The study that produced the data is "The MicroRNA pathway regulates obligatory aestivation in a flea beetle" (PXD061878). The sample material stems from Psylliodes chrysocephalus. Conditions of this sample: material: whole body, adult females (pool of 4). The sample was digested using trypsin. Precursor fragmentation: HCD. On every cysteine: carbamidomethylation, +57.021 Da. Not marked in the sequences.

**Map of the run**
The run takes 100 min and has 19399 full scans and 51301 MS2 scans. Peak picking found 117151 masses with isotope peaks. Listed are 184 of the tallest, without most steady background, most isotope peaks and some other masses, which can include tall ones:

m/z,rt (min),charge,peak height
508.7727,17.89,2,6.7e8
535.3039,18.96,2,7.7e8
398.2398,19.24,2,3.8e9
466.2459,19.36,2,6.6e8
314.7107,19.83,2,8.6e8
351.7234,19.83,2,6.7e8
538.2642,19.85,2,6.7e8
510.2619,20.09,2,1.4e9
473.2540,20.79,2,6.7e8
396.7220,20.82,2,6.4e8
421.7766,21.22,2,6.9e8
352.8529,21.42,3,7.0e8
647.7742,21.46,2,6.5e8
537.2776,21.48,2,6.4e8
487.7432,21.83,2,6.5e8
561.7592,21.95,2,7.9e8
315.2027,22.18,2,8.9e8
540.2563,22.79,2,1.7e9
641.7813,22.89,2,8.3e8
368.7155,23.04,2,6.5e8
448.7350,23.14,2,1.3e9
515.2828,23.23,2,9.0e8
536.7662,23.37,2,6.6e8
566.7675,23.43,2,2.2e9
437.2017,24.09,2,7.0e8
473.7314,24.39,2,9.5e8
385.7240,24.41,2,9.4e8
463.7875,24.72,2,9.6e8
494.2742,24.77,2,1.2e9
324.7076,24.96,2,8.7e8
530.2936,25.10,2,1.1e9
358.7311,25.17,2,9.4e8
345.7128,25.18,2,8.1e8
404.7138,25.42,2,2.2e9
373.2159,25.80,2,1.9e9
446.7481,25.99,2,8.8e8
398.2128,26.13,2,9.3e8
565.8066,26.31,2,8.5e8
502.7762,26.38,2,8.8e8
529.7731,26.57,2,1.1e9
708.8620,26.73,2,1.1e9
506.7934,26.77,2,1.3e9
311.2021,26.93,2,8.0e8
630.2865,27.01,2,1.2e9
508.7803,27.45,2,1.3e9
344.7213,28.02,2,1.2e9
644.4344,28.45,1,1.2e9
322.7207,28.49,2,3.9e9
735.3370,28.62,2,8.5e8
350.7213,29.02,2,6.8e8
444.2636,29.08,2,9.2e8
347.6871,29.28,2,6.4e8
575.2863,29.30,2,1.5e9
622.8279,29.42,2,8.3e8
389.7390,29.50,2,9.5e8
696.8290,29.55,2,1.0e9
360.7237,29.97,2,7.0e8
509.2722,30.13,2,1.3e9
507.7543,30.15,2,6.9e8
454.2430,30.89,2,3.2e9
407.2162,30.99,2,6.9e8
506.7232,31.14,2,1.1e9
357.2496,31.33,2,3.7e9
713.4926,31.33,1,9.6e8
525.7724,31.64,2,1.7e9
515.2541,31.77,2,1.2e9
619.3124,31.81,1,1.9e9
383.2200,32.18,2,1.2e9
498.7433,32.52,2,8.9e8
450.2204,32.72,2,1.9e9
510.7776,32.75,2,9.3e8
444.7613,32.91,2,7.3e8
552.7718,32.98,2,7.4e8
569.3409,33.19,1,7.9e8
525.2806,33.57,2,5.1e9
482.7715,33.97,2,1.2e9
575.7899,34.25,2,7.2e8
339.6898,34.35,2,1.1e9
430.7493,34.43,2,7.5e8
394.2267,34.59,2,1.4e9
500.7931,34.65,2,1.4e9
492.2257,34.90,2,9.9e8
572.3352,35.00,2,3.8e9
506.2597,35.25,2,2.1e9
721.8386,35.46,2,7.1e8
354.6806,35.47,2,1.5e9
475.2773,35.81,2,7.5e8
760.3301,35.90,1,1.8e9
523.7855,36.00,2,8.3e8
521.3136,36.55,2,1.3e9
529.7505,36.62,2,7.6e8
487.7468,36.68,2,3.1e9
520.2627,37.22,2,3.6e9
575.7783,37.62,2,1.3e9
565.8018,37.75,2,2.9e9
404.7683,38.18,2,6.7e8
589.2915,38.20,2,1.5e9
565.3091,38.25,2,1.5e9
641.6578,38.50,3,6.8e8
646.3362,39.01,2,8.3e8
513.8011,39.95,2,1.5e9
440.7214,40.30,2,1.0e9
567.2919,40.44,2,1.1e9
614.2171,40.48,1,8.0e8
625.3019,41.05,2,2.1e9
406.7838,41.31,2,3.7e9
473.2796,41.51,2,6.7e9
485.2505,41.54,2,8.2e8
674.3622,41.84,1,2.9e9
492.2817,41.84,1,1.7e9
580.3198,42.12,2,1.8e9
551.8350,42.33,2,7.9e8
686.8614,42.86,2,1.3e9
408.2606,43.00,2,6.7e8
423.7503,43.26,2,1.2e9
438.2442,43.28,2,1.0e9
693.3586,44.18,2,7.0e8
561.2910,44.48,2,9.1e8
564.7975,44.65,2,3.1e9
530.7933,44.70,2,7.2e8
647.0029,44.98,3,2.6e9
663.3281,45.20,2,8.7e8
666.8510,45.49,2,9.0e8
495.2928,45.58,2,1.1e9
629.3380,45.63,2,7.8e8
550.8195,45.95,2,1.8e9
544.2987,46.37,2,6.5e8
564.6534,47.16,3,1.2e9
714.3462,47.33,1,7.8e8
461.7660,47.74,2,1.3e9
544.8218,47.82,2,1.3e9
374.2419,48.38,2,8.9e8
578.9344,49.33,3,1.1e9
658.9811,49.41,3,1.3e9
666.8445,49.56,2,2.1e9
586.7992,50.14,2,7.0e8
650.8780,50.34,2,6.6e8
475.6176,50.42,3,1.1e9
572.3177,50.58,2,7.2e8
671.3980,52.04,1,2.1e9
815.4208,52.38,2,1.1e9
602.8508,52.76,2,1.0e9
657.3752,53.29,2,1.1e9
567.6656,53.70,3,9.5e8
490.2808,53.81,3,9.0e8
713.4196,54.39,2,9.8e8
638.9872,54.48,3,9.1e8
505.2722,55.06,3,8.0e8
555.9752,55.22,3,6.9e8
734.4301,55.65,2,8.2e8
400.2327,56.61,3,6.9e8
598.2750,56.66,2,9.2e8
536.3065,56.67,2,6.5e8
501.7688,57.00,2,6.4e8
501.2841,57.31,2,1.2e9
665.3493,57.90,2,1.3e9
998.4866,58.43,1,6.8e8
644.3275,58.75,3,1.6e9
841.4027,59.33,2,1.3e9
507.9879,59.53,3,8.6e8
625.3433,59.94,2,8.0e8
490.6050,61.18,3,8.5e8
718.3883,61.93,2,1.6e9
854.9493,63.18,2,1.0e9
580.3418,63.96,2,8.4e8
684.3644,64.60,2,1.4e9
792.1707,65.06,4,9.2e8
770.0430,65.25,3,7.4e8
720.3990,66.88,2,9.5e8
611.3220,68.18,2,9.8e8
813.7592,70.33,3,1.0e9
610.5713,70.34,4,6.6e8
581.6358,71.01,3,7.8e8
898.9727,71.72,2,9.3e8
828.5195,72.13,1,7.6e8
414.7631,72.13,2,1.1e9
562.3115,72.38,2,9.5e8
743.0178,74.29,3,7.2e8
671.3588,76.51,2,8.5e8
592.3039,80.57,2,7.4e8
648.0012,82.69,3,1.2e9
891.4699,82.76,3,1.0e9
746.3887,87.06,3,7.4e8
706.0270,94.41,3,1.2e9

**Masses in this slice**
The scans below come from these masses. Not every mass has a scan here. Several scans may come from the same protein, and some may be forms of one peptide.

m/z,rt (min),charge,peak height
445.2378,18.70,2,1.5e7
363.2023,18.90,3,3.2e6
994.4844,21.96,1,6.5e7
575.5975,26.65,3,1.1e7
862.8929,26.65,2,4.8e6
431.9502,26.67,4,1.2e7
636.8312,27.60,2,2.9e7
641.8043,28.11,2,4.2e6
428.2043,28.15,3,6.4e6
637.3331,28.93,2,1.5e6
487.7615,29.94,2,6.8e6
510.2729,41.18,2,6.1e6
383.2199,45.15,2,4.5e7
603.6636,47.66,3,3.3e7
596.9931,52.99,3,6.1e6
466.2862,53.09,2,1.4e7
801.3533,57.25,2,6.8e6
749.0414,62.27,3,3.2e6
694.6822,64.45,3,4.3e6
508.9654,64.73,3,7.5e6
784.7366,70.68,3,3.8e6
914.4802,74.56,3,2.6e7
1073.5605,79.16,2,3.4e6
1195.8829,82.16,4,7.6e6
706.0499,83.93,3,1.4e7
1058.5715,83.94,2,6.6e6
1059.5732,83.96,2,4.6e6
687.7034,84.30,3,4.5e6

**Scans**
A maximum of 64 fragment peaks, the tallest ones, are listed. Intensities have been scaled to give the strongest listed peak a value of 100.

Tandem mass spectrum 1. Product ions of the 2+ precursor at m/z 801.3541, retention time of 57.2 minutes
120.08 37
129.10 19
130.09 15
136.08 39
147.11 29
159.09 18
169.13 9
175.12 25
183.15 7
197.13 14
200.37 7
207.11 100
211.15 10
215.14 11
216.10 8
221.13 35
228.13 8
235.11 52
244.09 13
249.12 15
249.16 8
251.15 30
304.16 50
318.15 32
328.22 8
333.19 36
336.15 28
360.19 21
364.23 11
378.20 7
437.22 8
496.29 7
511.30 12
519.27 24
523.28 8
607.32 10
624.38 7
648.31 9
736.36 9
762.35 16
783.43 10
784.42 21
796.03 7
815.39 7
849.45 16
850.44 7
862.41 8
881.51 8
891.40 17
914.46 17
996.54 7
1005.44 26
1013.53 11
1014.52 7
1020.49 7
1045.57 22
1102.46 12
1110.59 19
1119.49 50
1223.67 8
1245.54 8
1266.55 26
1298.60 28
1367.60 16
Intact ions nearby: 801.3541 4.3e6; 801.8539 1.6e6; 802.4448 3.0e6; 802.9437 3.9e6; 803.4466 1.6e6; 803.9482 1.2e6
Ions assigned: y1 +K (147.11) | y2 +W (333.19) | y3 +W (519.27) | y4 +E (648.31) | y5 +N (762.35) | y6 +E (891.40) | y7 +N (1005.44) | y8 +N (1119.49) | y9 +F (1266.55) | y10 +T (1367.60) | b2 +SF (235.11) | b3 +T (336.15) | y1-H2O (129.10) | y1-NH3 (130.09) | y8-NH3 (1102.46) | b3-H2O (318.15) | a2 (207.11) | internal NE-CO (216.10) | internal FT-CO (221.13) | internal NE (244.09) | internal FT (249.12) | imm. F (120.08) | imm. W (159.09)
Possible sequences:
1. SFTFNNENEWWK (confident)
From: 2-hydroxyacyl-CoA lyase (PSYICH_LOCUS10580, A0A9P0D4C9)
Looks chimeric with: KSNLEDQVVQTNPVLEAFGNAK [z=3] - y6 (607.32) | y7 (736.36) | b7 (815.39) | y8 (849.45) | b8 (914.46) | b9 (1013.53) | y10 (1045.57)

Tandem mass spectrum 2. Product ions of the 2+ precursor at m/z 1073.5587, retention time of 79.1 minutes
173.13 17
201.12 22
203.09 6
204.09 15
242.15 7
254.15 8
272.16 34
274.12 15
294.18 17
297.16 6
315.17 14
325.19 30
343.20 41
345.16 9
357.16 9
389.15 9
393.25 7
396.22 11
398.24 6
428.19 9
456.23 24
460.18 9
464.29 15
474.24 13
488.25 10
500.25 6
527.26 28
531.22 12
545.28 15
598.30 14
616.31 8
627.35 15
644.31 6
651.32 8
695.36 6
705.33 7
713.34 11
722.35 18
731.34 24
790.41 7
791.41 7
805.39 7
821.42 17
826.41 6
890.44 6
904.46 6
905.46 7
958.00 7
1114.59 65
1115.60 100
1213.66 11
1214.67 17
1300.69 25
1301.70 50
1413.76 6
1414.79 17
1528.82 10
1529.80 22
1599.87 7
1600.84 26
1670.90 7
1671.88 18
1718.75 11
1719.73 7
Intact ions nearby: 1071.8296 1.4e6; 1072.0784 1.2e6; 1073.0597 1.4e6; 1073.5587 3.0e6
Ions assigned: y2 +FK (294.18) | y3 +V (393.25) | y4 +A (464.29) | y5 +Y (627.35) | y6 +Y (790.41) | y7 +N (904.46) | y9 +PL (1114.59) | y10 +V (1213.66) | y11 +S (1300.69) | b2 +TV (201.12) | b3 +A (272.16) | b4 +A (343.20) | b5 +M (474.24) | b6 +A (545.28) | b7 +A (616.31) | b8 +D (731.34) | b3-H2O (254.15) | b4-H2O (325.19) | b5-H2O (456.23) | b6-H2O (527.26) | b7-H2O (598.30) | b9-H2O (826.41) | a2 (173.13) | internal AM (203.09) | internal VAA (242.15) | internal AAM (274.12) | internal AAMA (345.16) | internal MAAD (389.15) | internal PLNY (488.25) | internal PLNYY (651.32) | internal PLNYYA (722.35) | y6 13C (791.41) | y7 13C (905.46) | y9 13C (1115.60) | y10 13C (1214.67) | y11 13C (1301.70)
Possible sequences:
1. TVAAMAADISVPLNYYAVFK isolated at M+2 (confident)
From: 2-hydroxyacyl-CoA lyase (PSYICH_LOCUS10580, A0A9P0D4C9)

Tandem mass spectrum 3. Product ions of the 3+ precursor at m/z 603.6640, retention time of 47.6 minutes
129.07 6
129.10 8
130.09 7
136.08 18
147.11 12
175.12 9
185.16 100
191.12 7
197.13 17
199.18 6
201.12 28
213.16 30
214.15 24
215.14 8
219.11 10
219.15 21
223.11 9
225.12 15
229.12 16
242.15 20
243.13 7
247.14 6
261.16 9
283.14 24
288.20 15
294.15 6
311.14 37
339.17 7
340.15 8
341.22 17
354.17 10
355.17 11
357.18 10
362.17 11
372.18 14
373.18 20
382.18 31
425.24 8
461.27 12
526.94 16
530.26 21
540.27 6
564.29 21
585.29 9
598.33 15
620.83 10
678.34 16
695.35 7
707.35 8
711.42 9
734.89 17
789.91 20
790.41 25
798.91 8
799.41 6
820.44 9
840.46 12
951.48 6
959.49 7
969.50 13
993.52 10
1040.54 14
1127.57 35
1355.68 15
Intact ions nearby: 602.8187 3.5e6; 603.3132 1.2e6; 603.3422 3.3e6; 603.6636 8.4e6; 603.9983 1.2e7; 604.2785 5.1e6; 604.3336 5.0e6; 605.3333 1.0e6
Ions assigned: y1 +K (147.11) | y4 +NSI (461.27) | y5 +H (598.33) | y6 +L (711.42) | y7 +E (840.46) | y8 +E (969.50) | y9 +A (1040.54) | y10 +S (1127.57) | y10^2 (564.29) | y11^2 +I (620.83) | y12 +D (1355.68) | y12^2 (678.34) | y13^2 +I (734.89) | y14^2 +Q (798.91) | b2 +VI (213.16) | b3 +Q (341.22) | y1-H2O (129.10) | y1-NH3 (130.09) | y14-H2O^2 (789.91) | y14-NH3^2 (790.41) | a2 (185.16) | internal IS (201.12) | internal IQ-CO (214.15) | internal ID (229.12) | internal IQ (242.15) | internal EEL-H2O (354.17) | internal QID (357.18) | internal EEL (372.18)
Possible sequences:
1. VIQIDISAEELHNSIK (confident)
From: 2-hydroxyacyl-CoA lyase (PSYICH_LOCUS10580, A0A9P0D4C9)

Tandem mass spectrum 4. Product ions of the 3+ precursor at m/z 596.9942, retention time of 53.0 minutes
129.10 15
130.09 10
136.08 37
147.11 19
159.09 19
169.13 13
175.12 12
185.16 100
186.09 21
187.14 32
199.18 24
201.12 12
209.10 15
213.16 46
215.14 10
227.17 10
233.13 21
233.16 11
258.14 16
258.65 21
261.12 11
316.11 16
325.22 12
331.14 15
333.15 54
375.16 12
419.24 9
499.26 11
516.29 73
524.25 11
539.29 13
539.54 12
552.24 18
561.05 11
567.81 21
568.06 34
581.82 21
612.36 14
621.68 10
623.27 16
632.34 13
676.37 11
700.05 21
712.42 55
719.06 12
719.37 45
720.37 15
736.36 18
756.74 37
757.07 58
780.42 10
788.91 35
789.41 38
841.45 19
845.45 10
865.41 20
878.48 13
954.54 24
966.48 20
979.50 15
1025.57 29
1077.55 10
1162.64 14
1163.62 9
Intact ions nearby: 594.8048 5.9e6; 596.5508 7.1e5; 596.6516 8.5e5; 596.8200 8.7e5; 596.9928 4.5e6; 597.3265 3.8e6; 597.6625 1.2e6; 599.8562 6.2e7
Ions assigned: y1 +R (175.12) | y3 +PF (419.24) | y4 +P (516.29) | y4^2 (258.65) | y6 +PV (712.42) | y7 +E (841.45) | y8 +L (954.54) | y9 +A (1025.57) | y10 +H (1162.64) | y10^2 (581.82) | y14^2 (788.91) | y15^2 +L (845.45) | b2 +VL (213.16) | b10 (1077.55) | y4-NH3 (499.26) | a2 (185.16) | internal AED (316.11) | y14^2 13C (789.41)
Possible sequences:
1. VLAEDVHALEPVPPFR (confident)
From: MoaB/Mog domain-containing protein (PSYICH_LOCUS999, A0A9P0CEH3)

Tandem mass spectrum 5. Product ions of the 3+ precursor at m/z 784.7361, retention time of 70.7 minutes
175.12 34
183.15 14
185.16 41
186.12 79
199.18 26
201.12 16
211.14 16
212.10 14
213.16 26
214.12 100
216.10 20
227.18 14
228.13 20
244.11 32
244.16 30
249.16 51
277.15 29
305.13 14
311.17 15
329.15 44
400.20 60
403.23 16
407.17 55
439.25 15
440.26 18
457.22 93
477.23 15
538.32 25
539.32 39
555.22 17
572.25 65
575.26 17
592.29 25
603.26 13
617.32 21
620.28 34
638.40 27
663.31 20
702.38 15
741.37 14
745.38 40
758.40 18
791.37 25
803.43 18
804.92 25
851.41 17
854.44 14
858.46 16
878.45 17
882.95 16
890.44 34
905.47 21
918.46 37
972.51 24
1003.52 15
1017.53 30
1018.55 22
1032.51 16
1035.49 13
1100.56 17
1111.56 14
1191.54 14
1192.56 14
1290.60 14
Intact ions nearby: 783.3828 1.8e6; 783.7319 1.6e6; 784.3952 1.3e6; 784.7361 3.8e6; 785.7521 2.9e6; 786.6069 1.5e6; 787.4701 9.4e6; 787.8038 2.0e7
Ions assigned: y4 (477.23) | y5 +W (663.31) | y6 +Q (791.37) | y7 +V (890.44) | y8 +L (1003.52) | b2 +IV (213.16) | a2 (185.16)
Possible sequences:
1. IVPDHLDEITNTLVQWSNEK isolated at M+1 (likely)
From: MoaB/Mog domain-containing protein (PSYICH_LOCUS999, A0A9P0CEH3), if the peptide is right

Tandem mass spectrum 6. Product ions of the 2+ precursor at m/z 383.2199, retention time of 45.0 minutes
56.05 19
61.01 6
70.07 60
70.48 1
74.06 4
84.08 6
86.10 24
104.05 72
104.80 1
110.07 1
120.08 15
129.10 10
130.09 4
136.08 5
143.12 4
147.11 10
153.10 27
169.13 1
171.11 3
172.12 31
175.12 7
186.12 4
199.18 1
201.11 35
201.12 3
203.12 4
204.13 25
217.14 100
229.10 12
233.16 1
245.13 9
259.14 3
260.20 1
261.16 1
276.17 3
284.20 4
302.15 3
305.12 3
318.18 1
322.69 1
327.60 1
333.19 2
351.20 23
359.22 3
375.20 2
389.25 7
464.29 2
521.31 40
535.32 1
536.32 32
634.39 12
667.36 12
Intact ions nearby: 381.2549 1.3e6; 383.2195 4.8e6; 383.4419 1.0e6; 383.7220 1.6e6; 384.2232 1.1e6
Ions assigned: y1 +K (147.11) | y2 +G (204.13) | y3 +F (351.20) | y4 +L (464.29) | y5 +G (521.31) | y5^2 (261.16) | y6 +L (634.39) | b2 +ML (245.13) | b3 +G (302.15) | y1-H2O (129.10) | y1-NH3 (130.09) | y2-H2O (186.12) | y3-H2O (333.19) | a2 (217.14) | internal LG-CO (143.12) | internal LG (171.11) | internal LGL (284.20) | internal GLF (318.18) | internal GLFG (375.20) | imm. K-NH3 (84.08) | imm. L/I (86.10) | imm. M (104.05) | imm. F (120.08)
Possible sequences:
1. MLGLFGK (confident)
From: 2-hydroxyacyl-CoA lyase (PSYICH_LOCUS10580, A0A9P0D4C9)

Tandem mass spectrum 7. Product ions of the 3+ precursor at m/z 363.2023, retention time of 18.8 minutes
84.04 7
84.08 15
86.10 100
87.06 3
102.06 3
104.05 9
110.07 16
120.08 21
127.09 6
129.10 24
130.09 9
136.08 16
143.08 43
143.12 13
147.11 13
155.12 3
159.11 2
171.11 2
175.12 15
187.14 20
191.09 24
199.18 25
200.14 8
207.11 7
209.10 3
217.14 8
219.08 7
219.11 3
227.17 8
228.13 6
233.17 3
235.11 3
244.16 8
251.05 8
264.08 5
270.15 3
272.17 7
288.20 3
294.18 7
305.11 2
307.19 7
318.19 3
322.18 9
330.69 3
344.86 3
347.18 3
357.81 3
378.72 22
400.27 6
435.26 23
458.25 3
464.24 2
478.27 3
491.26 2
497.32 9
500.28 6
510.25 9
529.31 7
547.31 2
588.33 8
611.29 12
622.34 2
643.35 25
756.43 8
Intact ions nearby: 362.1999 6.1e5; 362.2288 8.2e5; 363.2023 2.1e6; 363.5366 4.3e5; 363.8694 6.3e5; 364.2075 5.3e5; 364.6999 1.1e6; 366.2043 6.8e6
Ions assigned: y1 +R (175.12) | y2 +P (272.17) | y3 +K (400.27) | y4 +E (529.31) | y5 +N (643.35) | y5^2 (322.18) | y6 +L (756.43) | y6^2 (378.72) | y7^2 +L (435.26) | b2 +SM (219.08) | a2 (191.09) | imm. E-H2O (84.04) | imm. K-NH3 (84.08) | imm. L/I (86.10) | imm. N (87.06) | imm. E (102.06) | imm. M (104.05)
Possible sequences:
1. SMLLNEKPR (confident)
From: 2-hydroxyacyl-CoA lyase (PSYICH_LOCUS10580, A0A9P0D4C9)

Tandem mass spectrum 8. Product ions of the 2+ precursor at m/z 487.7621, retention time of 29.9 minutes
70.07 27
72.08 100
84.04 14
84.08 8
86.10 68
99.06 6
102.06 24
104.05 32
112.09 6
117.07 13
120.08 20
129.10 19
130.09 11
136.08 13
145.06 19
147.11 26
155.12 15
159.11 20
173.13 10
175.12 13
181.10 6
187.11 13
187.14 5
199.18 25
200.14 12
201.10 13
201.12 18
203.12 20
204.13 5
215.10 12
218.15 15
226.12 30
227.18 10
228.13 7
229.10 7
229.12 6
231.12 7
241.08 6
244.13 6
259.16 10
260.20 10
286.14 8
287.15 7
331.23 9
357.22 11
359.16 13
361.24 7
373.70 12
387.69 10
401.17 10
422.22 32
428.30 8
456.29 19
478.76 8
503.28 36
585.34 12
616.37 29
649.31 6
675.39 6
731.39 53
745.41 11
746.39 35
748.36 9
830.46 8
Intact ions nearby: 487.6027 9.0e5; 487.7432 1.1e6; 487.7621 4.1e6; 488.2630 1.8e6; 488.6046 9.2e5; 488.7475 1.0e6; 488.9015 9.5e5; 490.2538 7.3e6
Ions assigned: y1 +K (147.11) | y2 +A (218.15) | y3 +I (331.23) | y5 +GD (503.28) | y6 +I (616.37) | y7 +D (731.39) | y8 +V (830.46) | b2 +GS (145.06) | b3 +V (244.13) | b4 +D (359.16) | y1-H2O (129.10) | y1-NH3 (130.09) | y2-H2O (200.14) | y2-NH3 (201.12) | b3-H2O (226.12) | a2 (117.07) | precursor-H2O^2 (478.76) | internal SV-CO (159.11) | internal SV (187.11) | internal VD (215.10) | internal DIG (286.14) | internal DIGD (401.17) | imm. V (72.08) | imm. K-NH3 (84.08) | imm. L/I (86.10)
Possible sequences:
1. GSVDIGDIAK (confident)
From: 2-hydroxyacyl-CoA lyase (PSYICH_LOCUS10580, A0A9P0D4C9)

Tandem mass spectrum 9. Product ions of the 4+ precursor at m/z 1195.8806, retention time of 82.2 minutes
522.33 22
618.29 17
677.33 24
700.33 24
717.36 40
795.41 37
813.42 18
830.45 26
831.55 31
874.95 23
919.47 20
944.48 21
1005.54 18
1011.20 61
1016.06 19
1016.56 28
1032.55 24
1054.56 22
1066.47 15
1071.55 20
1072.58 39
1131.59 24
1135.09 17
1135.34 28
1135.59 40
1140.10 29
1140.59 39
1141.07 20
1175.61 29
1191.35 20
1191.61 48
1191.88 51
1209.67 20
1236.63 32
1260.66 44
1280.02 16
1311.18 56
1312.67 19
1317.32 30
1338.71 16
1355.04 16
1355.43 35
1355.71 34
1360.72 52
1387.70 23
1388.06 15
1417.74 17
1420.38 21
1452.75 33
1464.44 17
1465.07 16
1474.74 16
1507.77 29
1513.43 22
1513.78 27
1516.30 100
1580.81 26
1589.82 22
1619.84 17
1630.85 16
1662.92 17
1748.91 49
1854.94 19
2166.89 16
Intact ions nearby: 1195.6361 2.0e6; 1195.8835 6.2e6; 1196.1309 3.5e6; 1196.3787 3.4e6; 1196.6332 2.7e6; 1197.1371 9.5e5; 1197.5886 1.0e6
Ions assigned: nothing assigned
Possible sequences: no peptide assigned

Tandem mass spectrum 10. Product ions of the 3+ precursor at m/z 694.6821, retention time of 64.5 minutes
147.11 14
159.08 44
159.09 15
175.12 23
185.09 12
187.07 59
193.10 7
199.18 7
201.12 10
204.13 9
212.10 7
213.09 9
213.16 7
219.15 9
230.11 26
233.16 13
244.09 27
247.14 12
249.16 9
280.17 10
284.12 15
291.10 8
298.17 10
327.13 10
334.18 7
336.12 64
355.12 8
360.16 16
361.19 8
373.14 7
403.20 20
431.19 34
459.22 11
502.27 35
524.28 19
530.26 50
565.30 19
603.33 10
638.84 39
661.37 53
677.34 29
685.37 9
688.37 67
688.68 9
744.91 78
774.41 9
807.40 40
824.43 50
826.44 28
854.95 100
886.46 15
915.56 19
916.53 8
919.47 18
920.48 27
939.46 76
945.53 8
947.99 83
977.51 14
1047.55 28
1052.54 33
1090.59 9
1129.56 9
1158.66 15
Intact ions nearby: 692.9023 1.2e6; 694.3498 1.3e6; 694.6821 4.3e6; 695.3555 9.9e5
Ions assigned: y1 +R (175.12) | y5 (603.33) | y7 +PW (886.46) | y9^2 +SR (565.30) | y10^2 +F (638.84) | y11^2 +V (688.37) | y12^2 +L (744.91) | y13^2 +Y (826.44) | y14^2 +G (854.95) | y15^2 +E (919.47) | y16^2 +G (947.99) | b2 +GE (187.07) | b3 +G (244.09) | b4 +E (373.14) | b4-H2O (355.12) | a2 (159.08) | precursor-NH3^3 (688.68) | internal PS (185.09) | internal SL (201.12) | internal LV (213.16) | internal VF-CO (219.15) | internal VF (247.14) | internal PSL-H2O (280.17) | internal PSL (298.17) | internal GYL (334.18) | imm. W (159.09)
Possible sequences:
1. GEGEGYLVFSRPWPSLMR isolated at M+1 (confident)
From: Acetyl-coenzyme A synthetase (PSYICH_LOCUS9216, A0A9P0D102)

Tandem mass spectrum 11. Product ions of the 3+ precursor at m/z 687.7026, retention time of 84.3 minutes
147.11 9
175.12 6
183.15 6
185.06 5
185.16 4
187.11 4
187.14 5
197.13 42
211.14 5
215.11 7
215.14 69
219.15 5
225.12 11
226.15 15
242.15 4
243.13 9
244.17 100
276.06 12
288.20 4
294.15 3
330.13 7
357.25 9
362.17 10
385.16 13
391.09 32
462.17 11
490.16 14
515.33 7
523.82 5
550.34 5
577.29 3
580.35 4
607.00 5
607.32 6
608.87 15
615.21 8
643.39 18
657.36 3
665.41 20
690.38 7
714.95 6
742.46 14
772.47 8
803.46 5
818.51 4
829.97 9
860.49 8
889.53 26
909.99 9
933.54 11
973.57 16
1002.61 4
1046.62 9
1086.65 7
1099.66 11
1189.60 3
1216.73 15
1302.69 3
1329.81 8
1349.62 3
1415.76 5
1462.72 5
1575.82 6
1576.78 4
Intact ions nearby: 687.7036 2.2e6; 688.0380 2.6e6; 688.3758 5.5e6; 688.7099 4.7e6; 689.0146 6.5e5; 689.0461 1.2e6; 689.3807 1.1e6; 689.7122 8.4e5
Ions assigned: nothing assigned
Possible sequences: no confident match

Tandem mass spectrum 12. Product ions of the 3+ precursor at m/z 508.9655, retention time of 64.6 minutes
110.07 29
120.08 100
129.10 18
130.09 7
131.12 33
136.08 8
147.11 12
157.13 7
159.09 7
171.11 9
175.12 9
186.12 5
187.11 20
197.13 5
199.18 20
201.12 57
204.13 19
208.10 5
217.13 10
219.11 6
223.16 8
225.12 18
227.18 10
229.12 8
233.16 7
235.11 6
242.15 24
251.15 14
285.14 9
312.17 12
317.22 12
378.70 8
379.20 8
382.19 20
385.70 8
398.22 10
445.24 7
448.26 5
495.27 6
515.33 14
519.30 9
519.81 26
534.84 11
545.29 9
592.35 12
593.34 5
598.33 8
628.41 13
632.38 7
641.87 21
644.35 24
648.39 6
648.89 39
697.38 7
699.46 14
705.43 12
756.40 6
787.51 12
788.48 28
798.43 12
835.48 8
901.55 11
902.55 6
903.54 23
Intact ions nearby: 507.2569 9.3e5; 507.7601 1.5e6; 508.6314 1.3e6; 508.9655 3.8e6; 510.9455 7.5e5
Ions assigned: y1 +K (147.11) | y2 +G (204.13) | y3 +L (317.22) | y4 +M (448.26) | y5 +A (519.30) | y6 +L (632.38) | y8 +GV (788.48) | y9 +I (901.55) | y10^2 +H (519.81) | y11^2 +F (593.34) | y12^2 +P (641.87) | b2 +IQ (242.15) | b5^2 +PFH (312.17) | y1-H2O (129.10) | y1-NH3 (130.09) | y2-H2O (186.12) | y2-NH3 (187.11) | y13-NH3^2 (697.38) | b2-NH3 (225.12) | internal IG (171.11) | internal HI-CO (223.16) | internal HI (251.15) | internal FH (285.14) | internal PFH (382.19) | internal FHI (398.22) | internal PFHI (495.27) | imm. H (110.07) | imm. F (120.08)
Possible sequences:
1. IQPFHIGVLAMLGK isolated at M+1 (confident)
From: MoaB/Mog domain-containing protein (PSYICH_LOCUS999, A0A9P0CEH3)

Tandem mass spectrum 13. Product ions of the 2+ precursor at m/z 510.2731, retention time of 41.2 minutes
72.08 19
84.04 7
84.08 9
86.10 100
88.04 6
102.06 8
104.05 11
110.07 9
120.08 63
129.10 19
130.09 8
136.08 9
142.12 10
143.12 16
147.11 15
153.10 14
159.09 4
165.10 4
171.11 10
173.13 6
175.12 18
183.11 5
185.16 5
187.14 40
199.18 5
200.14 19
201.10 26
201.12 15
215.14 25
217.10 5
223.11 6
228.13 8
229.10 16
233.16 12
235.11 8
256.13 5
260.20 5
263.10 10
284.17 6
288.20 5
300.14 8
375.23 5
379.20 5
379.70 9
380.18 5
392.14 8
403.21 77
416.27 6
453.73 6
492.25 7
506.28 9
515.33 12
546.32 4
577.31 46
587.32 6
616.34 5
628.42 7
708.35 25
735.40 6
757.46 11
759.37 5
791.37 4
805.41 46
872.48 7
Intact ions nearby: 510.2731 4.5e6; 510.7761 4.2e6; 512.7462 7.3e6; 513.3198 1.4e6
Ions assigned: y1 +R (175.12) | y3 +LS (375.23) | y4 +M (506.28) | y5 +A (577.31) | y6 +M (708.35) | y7 +P (805.41) | y7^2 (403.21) | y8^2 +T (453.73) | b2 +IT (215.14) | a2 (187.14) | internal LS-CO (173.13) | internal LS-H2O (183.11) | internal PM-CO (201.10) | internal LS (201.12) | internal PM (229.10) | internal PMA (300.14) | imm. L/I (86.10) | imm. M (104.05)
Possible sequences:
1. ITPMAMLSR (confident)
From: MoaB/Mog domain-containing protein (PSYICH_LOCUS999, A0A9P0CEH3)

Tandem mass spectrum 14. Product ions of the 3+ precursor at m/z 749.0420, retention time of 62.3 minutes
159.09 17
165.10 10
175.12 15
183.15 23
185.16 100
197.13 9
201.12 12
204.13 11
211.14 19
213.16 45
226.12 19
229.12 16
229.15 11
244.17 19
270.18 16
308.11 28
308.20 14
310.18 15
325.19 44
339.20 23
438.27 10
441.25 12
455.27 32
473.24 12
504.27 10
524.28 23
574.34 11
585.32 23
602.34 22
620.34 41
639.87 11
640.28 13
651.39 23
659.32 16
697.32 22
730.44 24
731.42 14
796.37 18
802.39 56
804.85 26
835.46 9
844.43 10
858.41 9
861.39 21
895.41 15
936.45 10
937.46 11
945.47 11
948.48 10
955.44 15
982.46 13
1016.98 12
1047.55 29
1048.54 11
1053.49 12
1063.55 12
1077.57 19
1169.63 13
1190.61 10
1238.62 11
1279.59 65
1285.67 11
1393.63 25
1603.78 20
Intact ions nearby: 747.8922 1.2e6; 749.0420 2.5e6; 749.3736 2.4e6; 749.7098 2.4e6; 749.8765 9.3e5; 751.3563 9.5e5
Ions assigned: y2 +YK (310.18) | y3 +Y (473.24) | y4 +W (659.32) | y5 +H (796.37) | y6 +W (982.46) | y7 +A (1053.49) | y9 +PE (1279.59) | y10 +N (1393.63) | y10^2 (697.32) | y12 +PI (1603.78) | y12^2 (802.39) | y14^2 +GE (895.41) | y17^2 +GSV (1016.98) | b2 +VL (213.16) | b3 +G (270.18) | y13-NH3^2 (858.41) | y15-NH3^2 (936.45) | b4-H2O (339.20) | b5-H2O (438.27) | a2 (185.16) | internal PI-CO (183.15) | internal PI (211.14) | internal PIN (325.19) | imm. W (159.09)
Possible sequences:
1. VLGSVGEPINPEAWHWYYK (confident)
From: Acetyl-coenzyme A synthetase (PSYICH_LOCUS9216, A0A9P0D102)

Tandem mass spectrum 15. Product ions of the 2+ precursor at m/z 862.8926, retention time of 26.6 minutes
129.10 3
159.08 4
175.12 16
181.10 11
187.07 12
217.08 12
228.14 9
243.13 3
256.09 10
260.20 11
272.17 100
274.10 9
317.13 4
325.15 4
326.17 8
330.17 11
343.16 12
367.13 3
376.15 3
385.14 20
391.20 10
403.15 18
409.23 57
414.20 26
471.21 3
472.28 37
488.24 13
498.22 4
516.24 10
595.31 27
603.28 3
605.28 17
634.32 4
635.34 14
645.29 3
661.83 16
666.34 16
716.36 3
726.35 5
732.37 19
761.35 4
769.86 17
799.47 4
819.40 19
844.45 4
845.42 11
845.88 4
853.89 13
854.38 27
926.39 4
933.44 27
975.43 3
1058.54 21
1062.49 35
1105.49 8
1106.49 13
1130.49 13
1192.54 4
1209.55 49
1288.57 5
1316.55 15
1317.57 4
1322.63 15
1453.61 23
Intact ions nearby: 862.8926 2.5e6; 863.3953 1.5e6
Ions assigned: y1 +R (175.12) | y2 +P (272.17) | y3 +H (409.23) | y4 +W (595.31) | y5 +H (732.37) | y6 +S (819.40) | y7 +N (933.44) | y8 +E (1062.49) | y9 +F (1209.55) | y9^2 (605.28) | y10 +L (1322.63) | y10^2 (661.83) | y11^2 +E (726.35) | y12^2 +S (769.86) | b2 +GE (187.07) | b3 +S (274.10) | b4 +E (403.15) | b5 +L (516.24) | b10 (1130.49) | b11 +W (1316.55) | b12 +H (1453.61) | y9-NH3 (1192.54) | y12-NH3^2 (761.35) | b3-H2O (256.09) | b4-H2O (385.14) | b5-H2O (498.22) | b6-H2O (645.29) | a2 (159.08) | a5 (488.24) | a11 (1288.57) | precursor-H2O^2 (853.89) | precursor-NH3^2 (854.38) | internal ES (217.08) | internal EL (243.13) | internal SEL (330.17)
Possible sequences:
1. GESELFENSHWHPR (confident)
From: NADH dehydrogenase [ubiquinone] 1 beta subcomplex subunit 9 (PSYICH_LOCUS13901, A0A9P0DBY4)

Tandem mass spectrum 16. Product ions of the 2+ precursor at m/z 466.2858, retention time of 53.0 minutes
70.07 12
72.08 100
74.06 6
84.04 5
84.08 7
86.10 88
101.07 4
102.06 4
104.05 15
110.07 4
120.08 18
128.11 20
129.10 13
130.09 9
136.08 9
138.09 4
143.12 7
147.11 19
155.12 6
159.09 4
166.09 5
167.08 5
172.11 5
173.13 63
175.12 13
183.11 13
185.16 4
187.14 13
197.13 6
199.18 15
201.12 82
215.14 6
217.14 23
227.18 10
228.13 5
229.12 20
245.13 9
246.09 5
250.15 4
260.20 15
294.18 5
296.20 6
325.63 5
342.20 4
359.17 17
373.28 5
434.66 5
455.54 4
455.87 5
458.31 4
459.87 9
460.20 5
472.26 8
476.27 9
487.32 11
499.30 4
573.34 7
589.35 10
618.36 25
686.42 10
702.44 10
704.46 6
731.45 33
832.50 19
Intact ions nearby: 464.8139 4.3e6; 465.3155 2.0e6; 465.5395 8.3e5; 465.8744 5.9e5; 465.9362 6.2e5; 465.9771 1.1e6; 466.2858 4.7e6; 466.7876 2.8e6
Ions assigned: y1 +K (147.11) | y2 +L (260.20) | y3 +L (373.28) | y4 +N (487.32) | y5 +M (618.36) | y6 +L (731.45) | y7 +T (832.50) | b2 +VT (201.12) | y1-H2O (129.10) | y1-NH3 (130.09) | b2-H2O (183.11) | b3-H2O (296.20) | a2 (173.13) | internal TL-CO (187.14) | internal TL-H2O (197.13) | internal LL-CO (199.18) | internal TL (215.14) | internal LM-CO (217.14) | internal LL (227.18) | internal NL (228.13) | internal LM (245.13) | internal MN (246.09) | internal LMN (359.17) | internal LMNL (472.26) | imm. V (72.08) | imm. T (74.06) | imm. K-NH3 (84.08) | imm. L/I (86.10) | imm. M (104.05)
Possible sequences:
1. VTLMNLLK (confident)
From: MoaB/Mog domain-containing protein (PSYICH_LOCUS999, A0A9P0CEH3)

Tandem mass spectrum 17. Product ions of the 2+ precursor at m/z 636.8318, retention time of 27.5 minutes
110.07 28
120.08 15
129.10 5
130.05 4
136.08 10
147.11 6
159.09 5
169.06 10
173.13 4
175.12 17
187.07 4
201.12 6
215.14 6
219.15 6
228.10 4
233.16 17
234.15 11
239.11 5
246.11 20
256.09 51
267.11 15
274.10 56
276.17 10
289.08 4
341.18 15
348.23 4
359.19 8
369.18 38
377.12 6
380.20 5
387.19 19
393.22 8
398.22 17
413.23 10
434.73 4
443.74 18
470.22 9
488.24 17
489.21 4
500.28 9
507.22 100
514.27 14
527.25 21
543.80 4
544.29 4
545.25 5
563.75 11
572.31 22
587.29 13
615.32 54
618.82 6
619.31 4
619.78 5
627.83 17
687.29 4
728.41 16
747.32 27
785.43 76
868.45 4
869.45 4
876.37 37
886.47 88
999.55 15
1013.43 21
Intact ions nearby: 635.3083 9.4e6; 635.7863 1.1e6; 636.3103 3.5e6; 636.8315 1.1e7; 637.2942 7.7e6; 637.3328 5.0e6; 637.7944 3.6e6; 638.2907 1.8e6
Ions assigned: y1 +R (175.12) | y2 +T (276.17) | y3 +H (413.23) | y4 +T (514.27) | y5 +T (615.32) | y6 +I (728.41) | y7 +G (785.43) | y7^2 (393.22) | y8 +T (886.47) | y8^2 (443.74) | y9 +L (999.55) | y9^2 (500.28) | y10^2 +S (543.80) | y11^2 +G (572.31) | b1 +[Acetyl]-S (130.05) | b2 +G (187.07) | b3 +S (274.10) | b4 +L (387.19) | b5 +T (488.24) | b6 +G (545.25) | y8-NH3 (869.45) | y8-H2O^2 (434.73) | b2-H2O (169.06) | b3-H2O (256.09) | b4-H2O (369.18) | b5-H2O (470.22) | b6-H2O (527.25) | a3 (246.11) | a4 (359.19) | precursor-H2O^2 (627.83) | internal SL-CO (173.13) | internal SL (201.12) | internal LT (215.14) | internal TH (239.11) | imm. H (110.07)
Possible sequences:
1. [Acetyl]-SGSLTGITTHTR (confident)
From: NADH dehydrogenase [ubiquinone] 1 beta subcomplex subunit 9 (PSYICH_LOCUS13901, A0A9P0DBY4)
Looks chimeric with: FLHECPWER [z=2] - b3 (398.22) | y4 (587.29) | b5 (687.29) | y5 (747.32) | y6 (876.37) | y7 (1013.43)

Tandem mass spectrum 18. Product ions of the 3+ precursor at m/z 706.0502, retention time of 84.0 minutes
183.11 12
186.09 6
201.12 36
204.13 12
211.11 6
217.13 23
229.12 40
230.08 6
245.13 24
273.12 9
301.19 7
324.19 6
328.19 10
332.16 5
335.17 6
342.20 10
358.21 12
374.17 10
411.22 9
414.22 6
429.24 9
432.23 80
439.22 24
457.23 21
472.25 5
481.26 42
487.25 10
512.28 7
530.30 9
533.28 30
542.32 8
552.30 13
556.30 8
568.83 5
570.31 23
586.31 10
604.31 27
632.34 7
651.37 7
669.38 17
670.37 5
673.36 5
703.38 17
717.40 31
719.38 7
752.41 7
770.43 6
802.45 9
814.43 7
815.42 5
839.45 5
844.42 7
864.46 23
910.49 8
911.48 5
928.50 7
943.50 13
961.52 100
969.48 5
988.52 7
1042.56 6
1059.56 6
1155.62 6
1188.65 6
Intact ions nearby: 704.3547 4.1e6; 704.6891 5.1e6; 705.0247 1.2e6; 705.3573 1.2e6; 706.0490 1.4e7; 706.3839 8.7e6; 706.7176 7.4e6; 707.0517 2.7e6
Ions assigned: y2 +GK (204.13) | y3 +M (335.17) | y4 +P (432.23) | y5 +T (533.28) | y6 +A (604.31) | y7 +L (717.40) | y8 +F (864.46) | y9 +P (961.52) | y9^2 (481.26) | y11 +NL (1188.65) | b2 +EV (229.12) | b3 +I (342.20) | b4 +D (457.23) | b5 +L (570.31) | b6 +V (669.38) | b7 +T (770.43) | b9 +SA (928.50) | b11 +NL (1155.62) | y4-H2O (414.22) | b2-H2O (211.11) | b3-H2O (324.19) | b4-H2O (439.22) | b5-H2O (552.30) | b6-H2O (651.37) | b7-H2O (752.41) | b8-H2O (839.45) | b9-H2O (910.49) | a2 (201.12) | a5 (542.32) | internal AN (186.09) | internal PF-CO (217.13) | internal PF (245.13) | internal SAN (273.12) | internal VID (328.19) | internal LPF (358.21) | internal TSAN (374.17) | internal PFLAT (530.30)
Possible sequences:
1. EVIDLVTSANLPFLATPMGK (confident)
From: 2-hydroxyacyl-CoA lyase (PSYICH_LOCUS10580, A0A9P0D4C9)

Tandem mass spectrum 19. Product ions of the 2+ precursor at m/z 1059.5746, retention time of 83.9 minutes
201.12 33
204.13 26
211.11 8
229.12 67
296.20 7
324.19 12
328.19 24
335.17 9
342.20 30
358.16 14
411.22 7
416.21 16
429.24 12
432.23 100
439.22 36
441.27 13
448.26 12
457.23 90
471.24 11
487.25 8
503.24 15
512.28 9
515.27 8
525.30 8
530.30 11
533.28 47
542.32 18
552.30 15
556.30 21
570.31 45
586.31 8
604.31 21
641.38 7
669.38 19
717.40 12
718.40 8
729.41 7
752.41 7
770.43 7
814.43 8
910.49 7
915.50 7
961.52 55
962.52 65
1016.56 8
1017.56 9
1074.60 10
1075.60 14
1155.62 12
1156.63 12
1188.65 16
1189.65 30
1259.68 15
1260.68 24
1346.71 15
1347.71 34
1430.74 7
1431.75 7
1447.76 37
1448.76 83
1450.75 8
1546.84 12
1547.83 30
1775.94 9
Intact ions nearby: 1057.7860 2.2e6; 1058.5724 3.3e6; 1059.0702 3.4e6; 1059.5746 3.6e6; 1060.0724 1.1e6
Ions assigned: y2 +GK (204.13) | y3 +M (335.17) | y4 +P (432.23) | y5 +T (533.28) | y6 +A (604.31) | y7 +L (717.40) | y9 +PF (961.52) | y10 +L (1074.60) | y11 +N (1188.65) | y12 +A (1259.68) | y13 +S (1346.71) | y14 +T (1447.76) | y15 +V (1546.84) | b2 +EV (229.12) | b3 +I (342.20) | b4 +D (457.23) | b5 +L (570.31) | b6 +V (669.38) | b7 +T (770.43) | b11 (1155.62) | y5-H2O (515.27) | y14-NH3 (1430.74) | b2-H2O (211.11) | b3-H2O (324.19) | b4-H2O (439.22) | b5-H2O (552.30) | b7-H2O (752.41) | b9-H2O (910.49) | a2 (201.12) | a5 (542.32) | internal VID (328.19) | internal VIDL (441.27) | internal PFLAT (530.30) | y9 13C (962.52) | y10 13C (1075.60) | b11 13C (1156.63) | y11 13C (1189.65) | y12 13C (1260.68) | y13 13C (1347.71) | y14-NH3 13C (1431.75) | y14 13C (1448.76) | y15 13C (1547.83)
Possible sequences:
1. EVIDLVTSANLPFLATPMGK isolated at M+2 (confident)
From: 2-hydroxyacyl-CoA lyase (PSYICH_LOCUS10580, A0A9P0D4C9)

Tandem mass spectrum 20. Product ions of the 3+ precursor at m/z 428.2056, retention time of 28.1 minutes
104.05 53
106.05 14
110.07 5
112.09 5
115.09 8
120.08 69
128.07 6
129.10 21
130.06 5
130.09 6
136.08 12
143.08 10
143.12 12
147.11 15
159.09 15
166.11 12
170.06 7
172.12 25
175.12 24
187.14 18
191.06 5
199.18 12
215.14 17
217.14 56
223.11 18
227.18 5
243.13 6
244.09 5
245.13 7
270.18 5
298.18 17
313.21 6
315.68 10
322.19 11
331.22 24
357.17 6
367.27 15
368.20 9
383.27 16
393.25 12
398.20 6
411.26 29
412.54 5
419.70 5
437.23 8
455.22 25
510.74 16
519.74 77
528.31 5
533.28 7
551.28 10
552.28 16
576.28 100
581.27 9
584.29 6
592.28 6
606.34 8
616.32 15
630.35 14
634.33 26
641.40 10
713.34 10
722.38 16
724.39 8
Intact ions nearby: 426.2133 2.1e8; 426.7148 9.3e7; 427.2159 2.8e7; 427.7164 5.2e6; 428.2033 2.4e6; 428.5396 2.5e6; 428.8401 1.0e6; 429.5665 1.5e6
Ions assigned: y1 +R (175.12) | y2 +R (331.22) | y2^2 (166.11) | y5^2 +WYD (398.20) | y6^2 +N (455.22) | y7^2 +E (519.74) | y8^2 +L (576.28) | b2 +ML (245.13) | y2-H2O (313.21) | y4-NH3 (592.28) | y7-H2O^2 (510.74) | a2 (217.14) | internal LE-CO (215.14) | internal LE (243.13) | internal EN (244.09) | internal LEN (357.17) | imm. M (104.05) | imm. R-NH3 (112.09) | imm. Y (136.08) | imm. W (159.09)
Possible sequences:
1. MLENWYDRR (confident)
From: NADH dehydrogenase [ubiquinone] 1 beta subcomplex subunit 9 (PSYICH_LOCUS13901, A0A9P0DBY4)

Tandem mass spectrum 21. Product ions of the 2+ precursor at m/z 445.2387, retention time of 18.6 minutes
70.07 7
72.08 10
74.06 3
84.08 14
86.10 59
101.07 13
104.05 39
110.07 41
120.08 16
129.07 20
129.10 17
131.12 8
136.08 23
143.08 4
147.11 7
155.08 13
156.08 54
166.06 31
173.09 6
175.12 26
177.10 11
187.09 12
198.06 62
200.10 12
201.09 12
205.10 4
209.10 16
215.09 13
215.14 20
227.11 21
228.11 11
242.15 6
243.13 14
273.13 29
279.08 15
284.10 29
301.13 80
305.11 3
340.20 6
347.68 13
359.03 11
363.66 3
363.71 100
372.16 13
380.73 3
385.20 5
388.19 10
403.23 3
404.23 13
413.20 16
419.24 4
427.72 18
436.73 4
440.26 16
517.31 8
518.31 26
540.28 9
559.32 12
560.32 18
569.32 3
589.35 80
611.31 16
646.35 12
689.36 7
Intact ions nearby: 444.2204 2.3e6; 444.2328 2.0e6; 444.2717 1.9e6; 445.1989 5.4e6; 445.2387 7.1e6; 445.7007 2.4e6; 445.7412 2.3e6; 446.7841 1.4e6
Ions assigned: y1 +R (175.12) | y3 +LM (419.24) | y4 +V (518.31) | y5 +A (589.35) | y6^2 +H (363.71) | b2 +YH (301.13) | b3 +A (372.16) | b4-H2O^2 (227.11) | a2 (273.13) | precursor-NH3^2 (436.73) | internal HA (209.10) | imm. V (72.08) | imm. L/I (86.10) | imm. M (104.05) | imm. H (110.07) | imm. Y (136.08)
Possible sequences:
1. YHAVLMR (confident)
From: NADH dehydrogenase [ubiquinone] 1 beta subcomplex subunit 9 (PSYICH_LOCUS13901, A0A9P0DBY4)

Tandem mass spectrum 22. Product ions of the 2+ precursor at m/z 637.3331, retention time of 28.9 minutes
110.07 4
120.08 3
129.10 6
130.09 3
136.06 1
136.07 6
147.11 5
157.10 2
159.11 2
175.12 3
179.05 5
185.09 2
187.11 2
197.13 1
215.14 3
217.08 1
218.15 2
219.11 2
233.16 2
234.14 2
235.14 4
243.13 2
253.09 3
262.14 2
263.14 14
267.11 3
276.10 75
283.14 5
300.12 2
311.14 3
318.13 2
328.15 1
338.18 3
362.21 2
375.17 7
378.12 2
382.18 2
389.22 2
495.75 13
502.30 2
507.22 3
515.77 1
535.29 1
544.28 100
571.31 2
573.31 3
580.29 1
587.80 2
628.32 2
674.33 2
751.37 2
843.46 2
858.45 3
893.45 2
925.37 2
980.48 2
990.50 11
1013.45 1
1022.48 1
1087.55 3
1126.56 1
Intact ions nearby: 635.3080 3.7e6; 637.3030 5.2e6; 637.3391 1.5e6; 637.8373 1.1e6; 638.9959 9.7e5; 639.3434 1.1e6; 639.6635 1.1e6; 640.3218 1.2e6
Ions assigned: y1 +R (175.12) | y8 (893.45) | y9 +P (990.50) | y9^2 (495.75) | y10 +P (1087.55) | y10^2 (544.28) | y11^2 +S (587.80) | b2 +VS (187.11) | b10-H2O (980.48) | a2 (159.11) | precursor-H2O^2 (628.32) | internal SP-CO (157.10) | internal SP (185.09) | internal LT-H2O (197.13) | internal LT (215.14) | internal CLT (375.17)
Possible sequences:
1. VSPPGCLTSVTR (probable)
From: 2-hydroxyacyl-CoA lyase (PSYICH_LOCUS10580, A0A9P0D4C9)

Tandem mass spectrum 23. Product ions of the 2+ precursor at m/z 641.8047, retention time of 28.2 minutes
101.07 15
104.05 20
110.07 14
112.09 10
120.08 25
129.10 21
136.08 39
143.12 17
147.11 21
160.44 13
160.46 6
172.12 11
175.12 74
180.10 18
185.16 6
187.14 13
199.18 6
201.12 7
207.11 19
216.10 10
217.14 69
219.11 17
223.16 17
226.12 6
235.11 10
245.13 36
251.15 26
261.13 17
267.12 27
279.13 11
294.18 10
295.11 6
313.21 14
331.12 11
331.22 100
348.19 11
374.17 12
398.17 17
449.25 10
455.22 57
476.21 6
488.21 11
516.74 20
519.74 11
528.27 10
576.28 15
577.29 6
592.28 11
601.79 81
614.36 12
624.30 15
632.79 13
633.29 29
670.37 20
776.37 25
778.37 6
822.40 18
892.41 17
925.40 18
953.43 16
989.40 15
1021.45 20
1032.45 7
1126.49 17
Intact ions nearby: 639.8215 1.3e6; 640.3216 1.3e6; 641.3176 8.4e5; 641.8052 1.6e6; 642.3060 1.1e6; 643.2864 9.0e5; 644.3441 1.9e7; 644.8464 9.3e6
Same neutral mass as scan 20, in a different charge state and at about the same time. The peaks in common include that scan's b2, y1, y2, y6^2, y7^2 and y8^2.
Ions assigned: y1 +R (175.12) | y2 +R (331.22) | y6^2 (455.22) | y7^2 +E (519.74) | y8^2 +L (576.28) | b2 +ML (245.13) | b3 +E (374.17) | b4 +N (488.21) | y2-H2O (313.21) | y4-NH3 (592.28) | y5-NH3 (778.37) | y6-NH3 (892.41) | y7-NH3 (1021.45) | a2 (217.14) | precursor-NH3^2 (633.29) | imm. M (104.05) | imm. R-NH3 (112.09) | imm. Y (136.08)
Possible sequences:
1. MLENWYDRR (confident)
From: NADH dehydrogenase [ubiquinone] 1 beta subcomplex subunit 9 (PSYICH_LOCUS13901, A0A9P0DBY4)

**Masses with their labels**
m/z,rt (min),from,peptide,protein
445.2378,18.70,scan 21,YHAVLMR,NADH dehydrogenase [ubiquinone] 1 beta subcomplex subunit 9 (A0A9P0DBY4)
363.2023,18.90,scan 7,SMLLNEKPR,2-hydroxyacyl-CoA lyase (A0A9P0D4C9)
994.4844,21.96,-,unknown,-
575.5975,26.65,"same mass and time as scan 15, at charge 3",GESELFENSHWHPR,NADH dehydrogenase [ubiquinone] 1 beta subcomplex subunit 9 (A0A9P0DBY4)
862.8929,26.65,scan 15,GESELFENSHWHPR,NADH dehydrogenase [ubiquinone] 1 beta subcomplex subunit 9 (A0A9P0DBY4)
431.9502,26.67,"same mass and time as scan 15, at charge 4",GESELFENSHWHPR,NADH dehydrogenase [ubiquinone] 1 beta subcomplex subunit 9 (A0A9P0DBY4)
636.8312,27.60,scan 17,[Acetyl]-SGSLTGITTHTR,NADH dehydrogenase [ubiquinone] 1 beta subcomplex subunit 9 (A0A9P0DBY4)
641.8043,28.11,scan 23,MLENWYDRR,NADH dehydrogenase [ubiquinone] 1 beta subcomplex subunit 9 (A0A9P0DBY4)
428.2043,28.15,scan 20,MLENWYDRR,NADH dehydrogenase [ubiquinone] 1 beta subcomplex subunit 9 (A0A9P0DBY4)
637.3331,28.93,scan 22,VSPPGCLTSVTR,2-hydroxyacyl-CoA lyase (A0A9P0D4C9)
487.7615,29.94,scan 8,GSVDIGDIAK,2-hydroxyacyl-CoA lyase (A0A9P0D4C9)
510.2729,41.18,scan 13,ITPMAMLSR,MoaB/Mog domain-containing protein (A0A9P0CEH3)
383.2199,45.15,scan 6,MLGLFGK,2-hydroxyacyl-CoA lyase (A0A9P0D4C9)
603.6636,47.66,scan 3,VIQIDISAEELHNSIK,2-hydroxyacyl-CoA lyase (A0A9P0D4C9)
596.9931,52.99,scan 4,VLAEDVHALEPVPPFR,MoaB/Mog domain-containing protein (A0A9P0CEH3)
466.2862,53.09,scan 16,VTLMNLLK,MoaB/Mog domain-containing protein (A0A9P0CEH3)
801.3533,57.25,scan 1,SFTFNNENEWWK,2-hydroxyacyl-CoA lyase (A0A9P0D4C9)
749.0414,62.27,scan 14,VLGSVGEPINPEAWHWYYK,Acetyl-coenzyme A synthetase (A0A9P0D102)
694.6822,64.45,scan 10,GEGEGYLVFSRPWPSLMR isolated at M+1,Acetyl-coenzyme A synthetase (A0A9P0D102)
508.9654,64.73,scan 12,IQPFHIGVLAMLGK isolated at M+1,MoaB/Mog domain-containing protein (A0A9P0CEH3)
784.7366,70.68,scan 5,IVPDHLDEITNTLVQWSNEK isolated at M+1 (uncertain),"MoaB/Mog domain-containing protein (A0A9P0CEH3), if the peptide is right"
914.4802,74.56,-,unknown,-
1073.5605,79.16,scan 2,TVAAMAADISVPLNYYAVFK isolated at M+2,2-hydroxyacyl-CoA lyase (A0A9P0D4C9)
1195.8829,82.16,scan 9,unknown,-
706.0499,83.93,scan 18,EVIDLVTSANLPFLATPMGK,2-hydroxyacyl-CoA lyase (A0A9P0D4C9)
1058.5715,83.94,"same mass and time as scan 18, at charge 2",EVIDLVTSANLPFLATPMGK,2-hydroxyacyl-CoA lyase (A0A9P0D4C9)
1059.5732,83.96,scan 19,EVIDLVTSANLPFLATPMGK isolated at M+2,2-hydroxyacyl-CoA lyase (A0A9P0D4C9)
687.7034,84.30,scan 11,unknown,-

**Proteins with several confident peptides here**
- Scans 1, 2, 3, 6, 7, 8, 18, 19 and 22: 8 peptides of 2-hydroxyacyl-CoA lyase (PSYICH_LOCUS10580, A0A9P0D4C9). These scans cover residues 222-241, 291-306, 330-341, 353-372, 397-405, 489-510 and 514-520 of its 571 residues.
- Scans 4, 12, 13 and 16: 4 peptides of MoaB/Mog domain-containing protein (PSYICH_LOCUS999, A0A9P0CEH3). These scans cover residues 109-117, 239-254, 363-376 and 414-421 of its 620 residues. Scan 5 may belong here too.
- Scans 10 and 14: 2 peptides of Acetyl-coenzyme A synthetase (PSYICH_LOCUS9216, A0A9P0D102). These scans cover residues 403-421 and 479-496 of its 669 residues.
- Scans 15, 17, 20, 21 and 23: 4 peptides of NADH dehydrogenase [ubiquinone] 1 beta subcomplex subunit 9 (PSYICH_LOCUS13901, A0A9P0DBY4). These scans cover residues 2-13, 25-33, 38-44 and 66-79 of its 143 residues.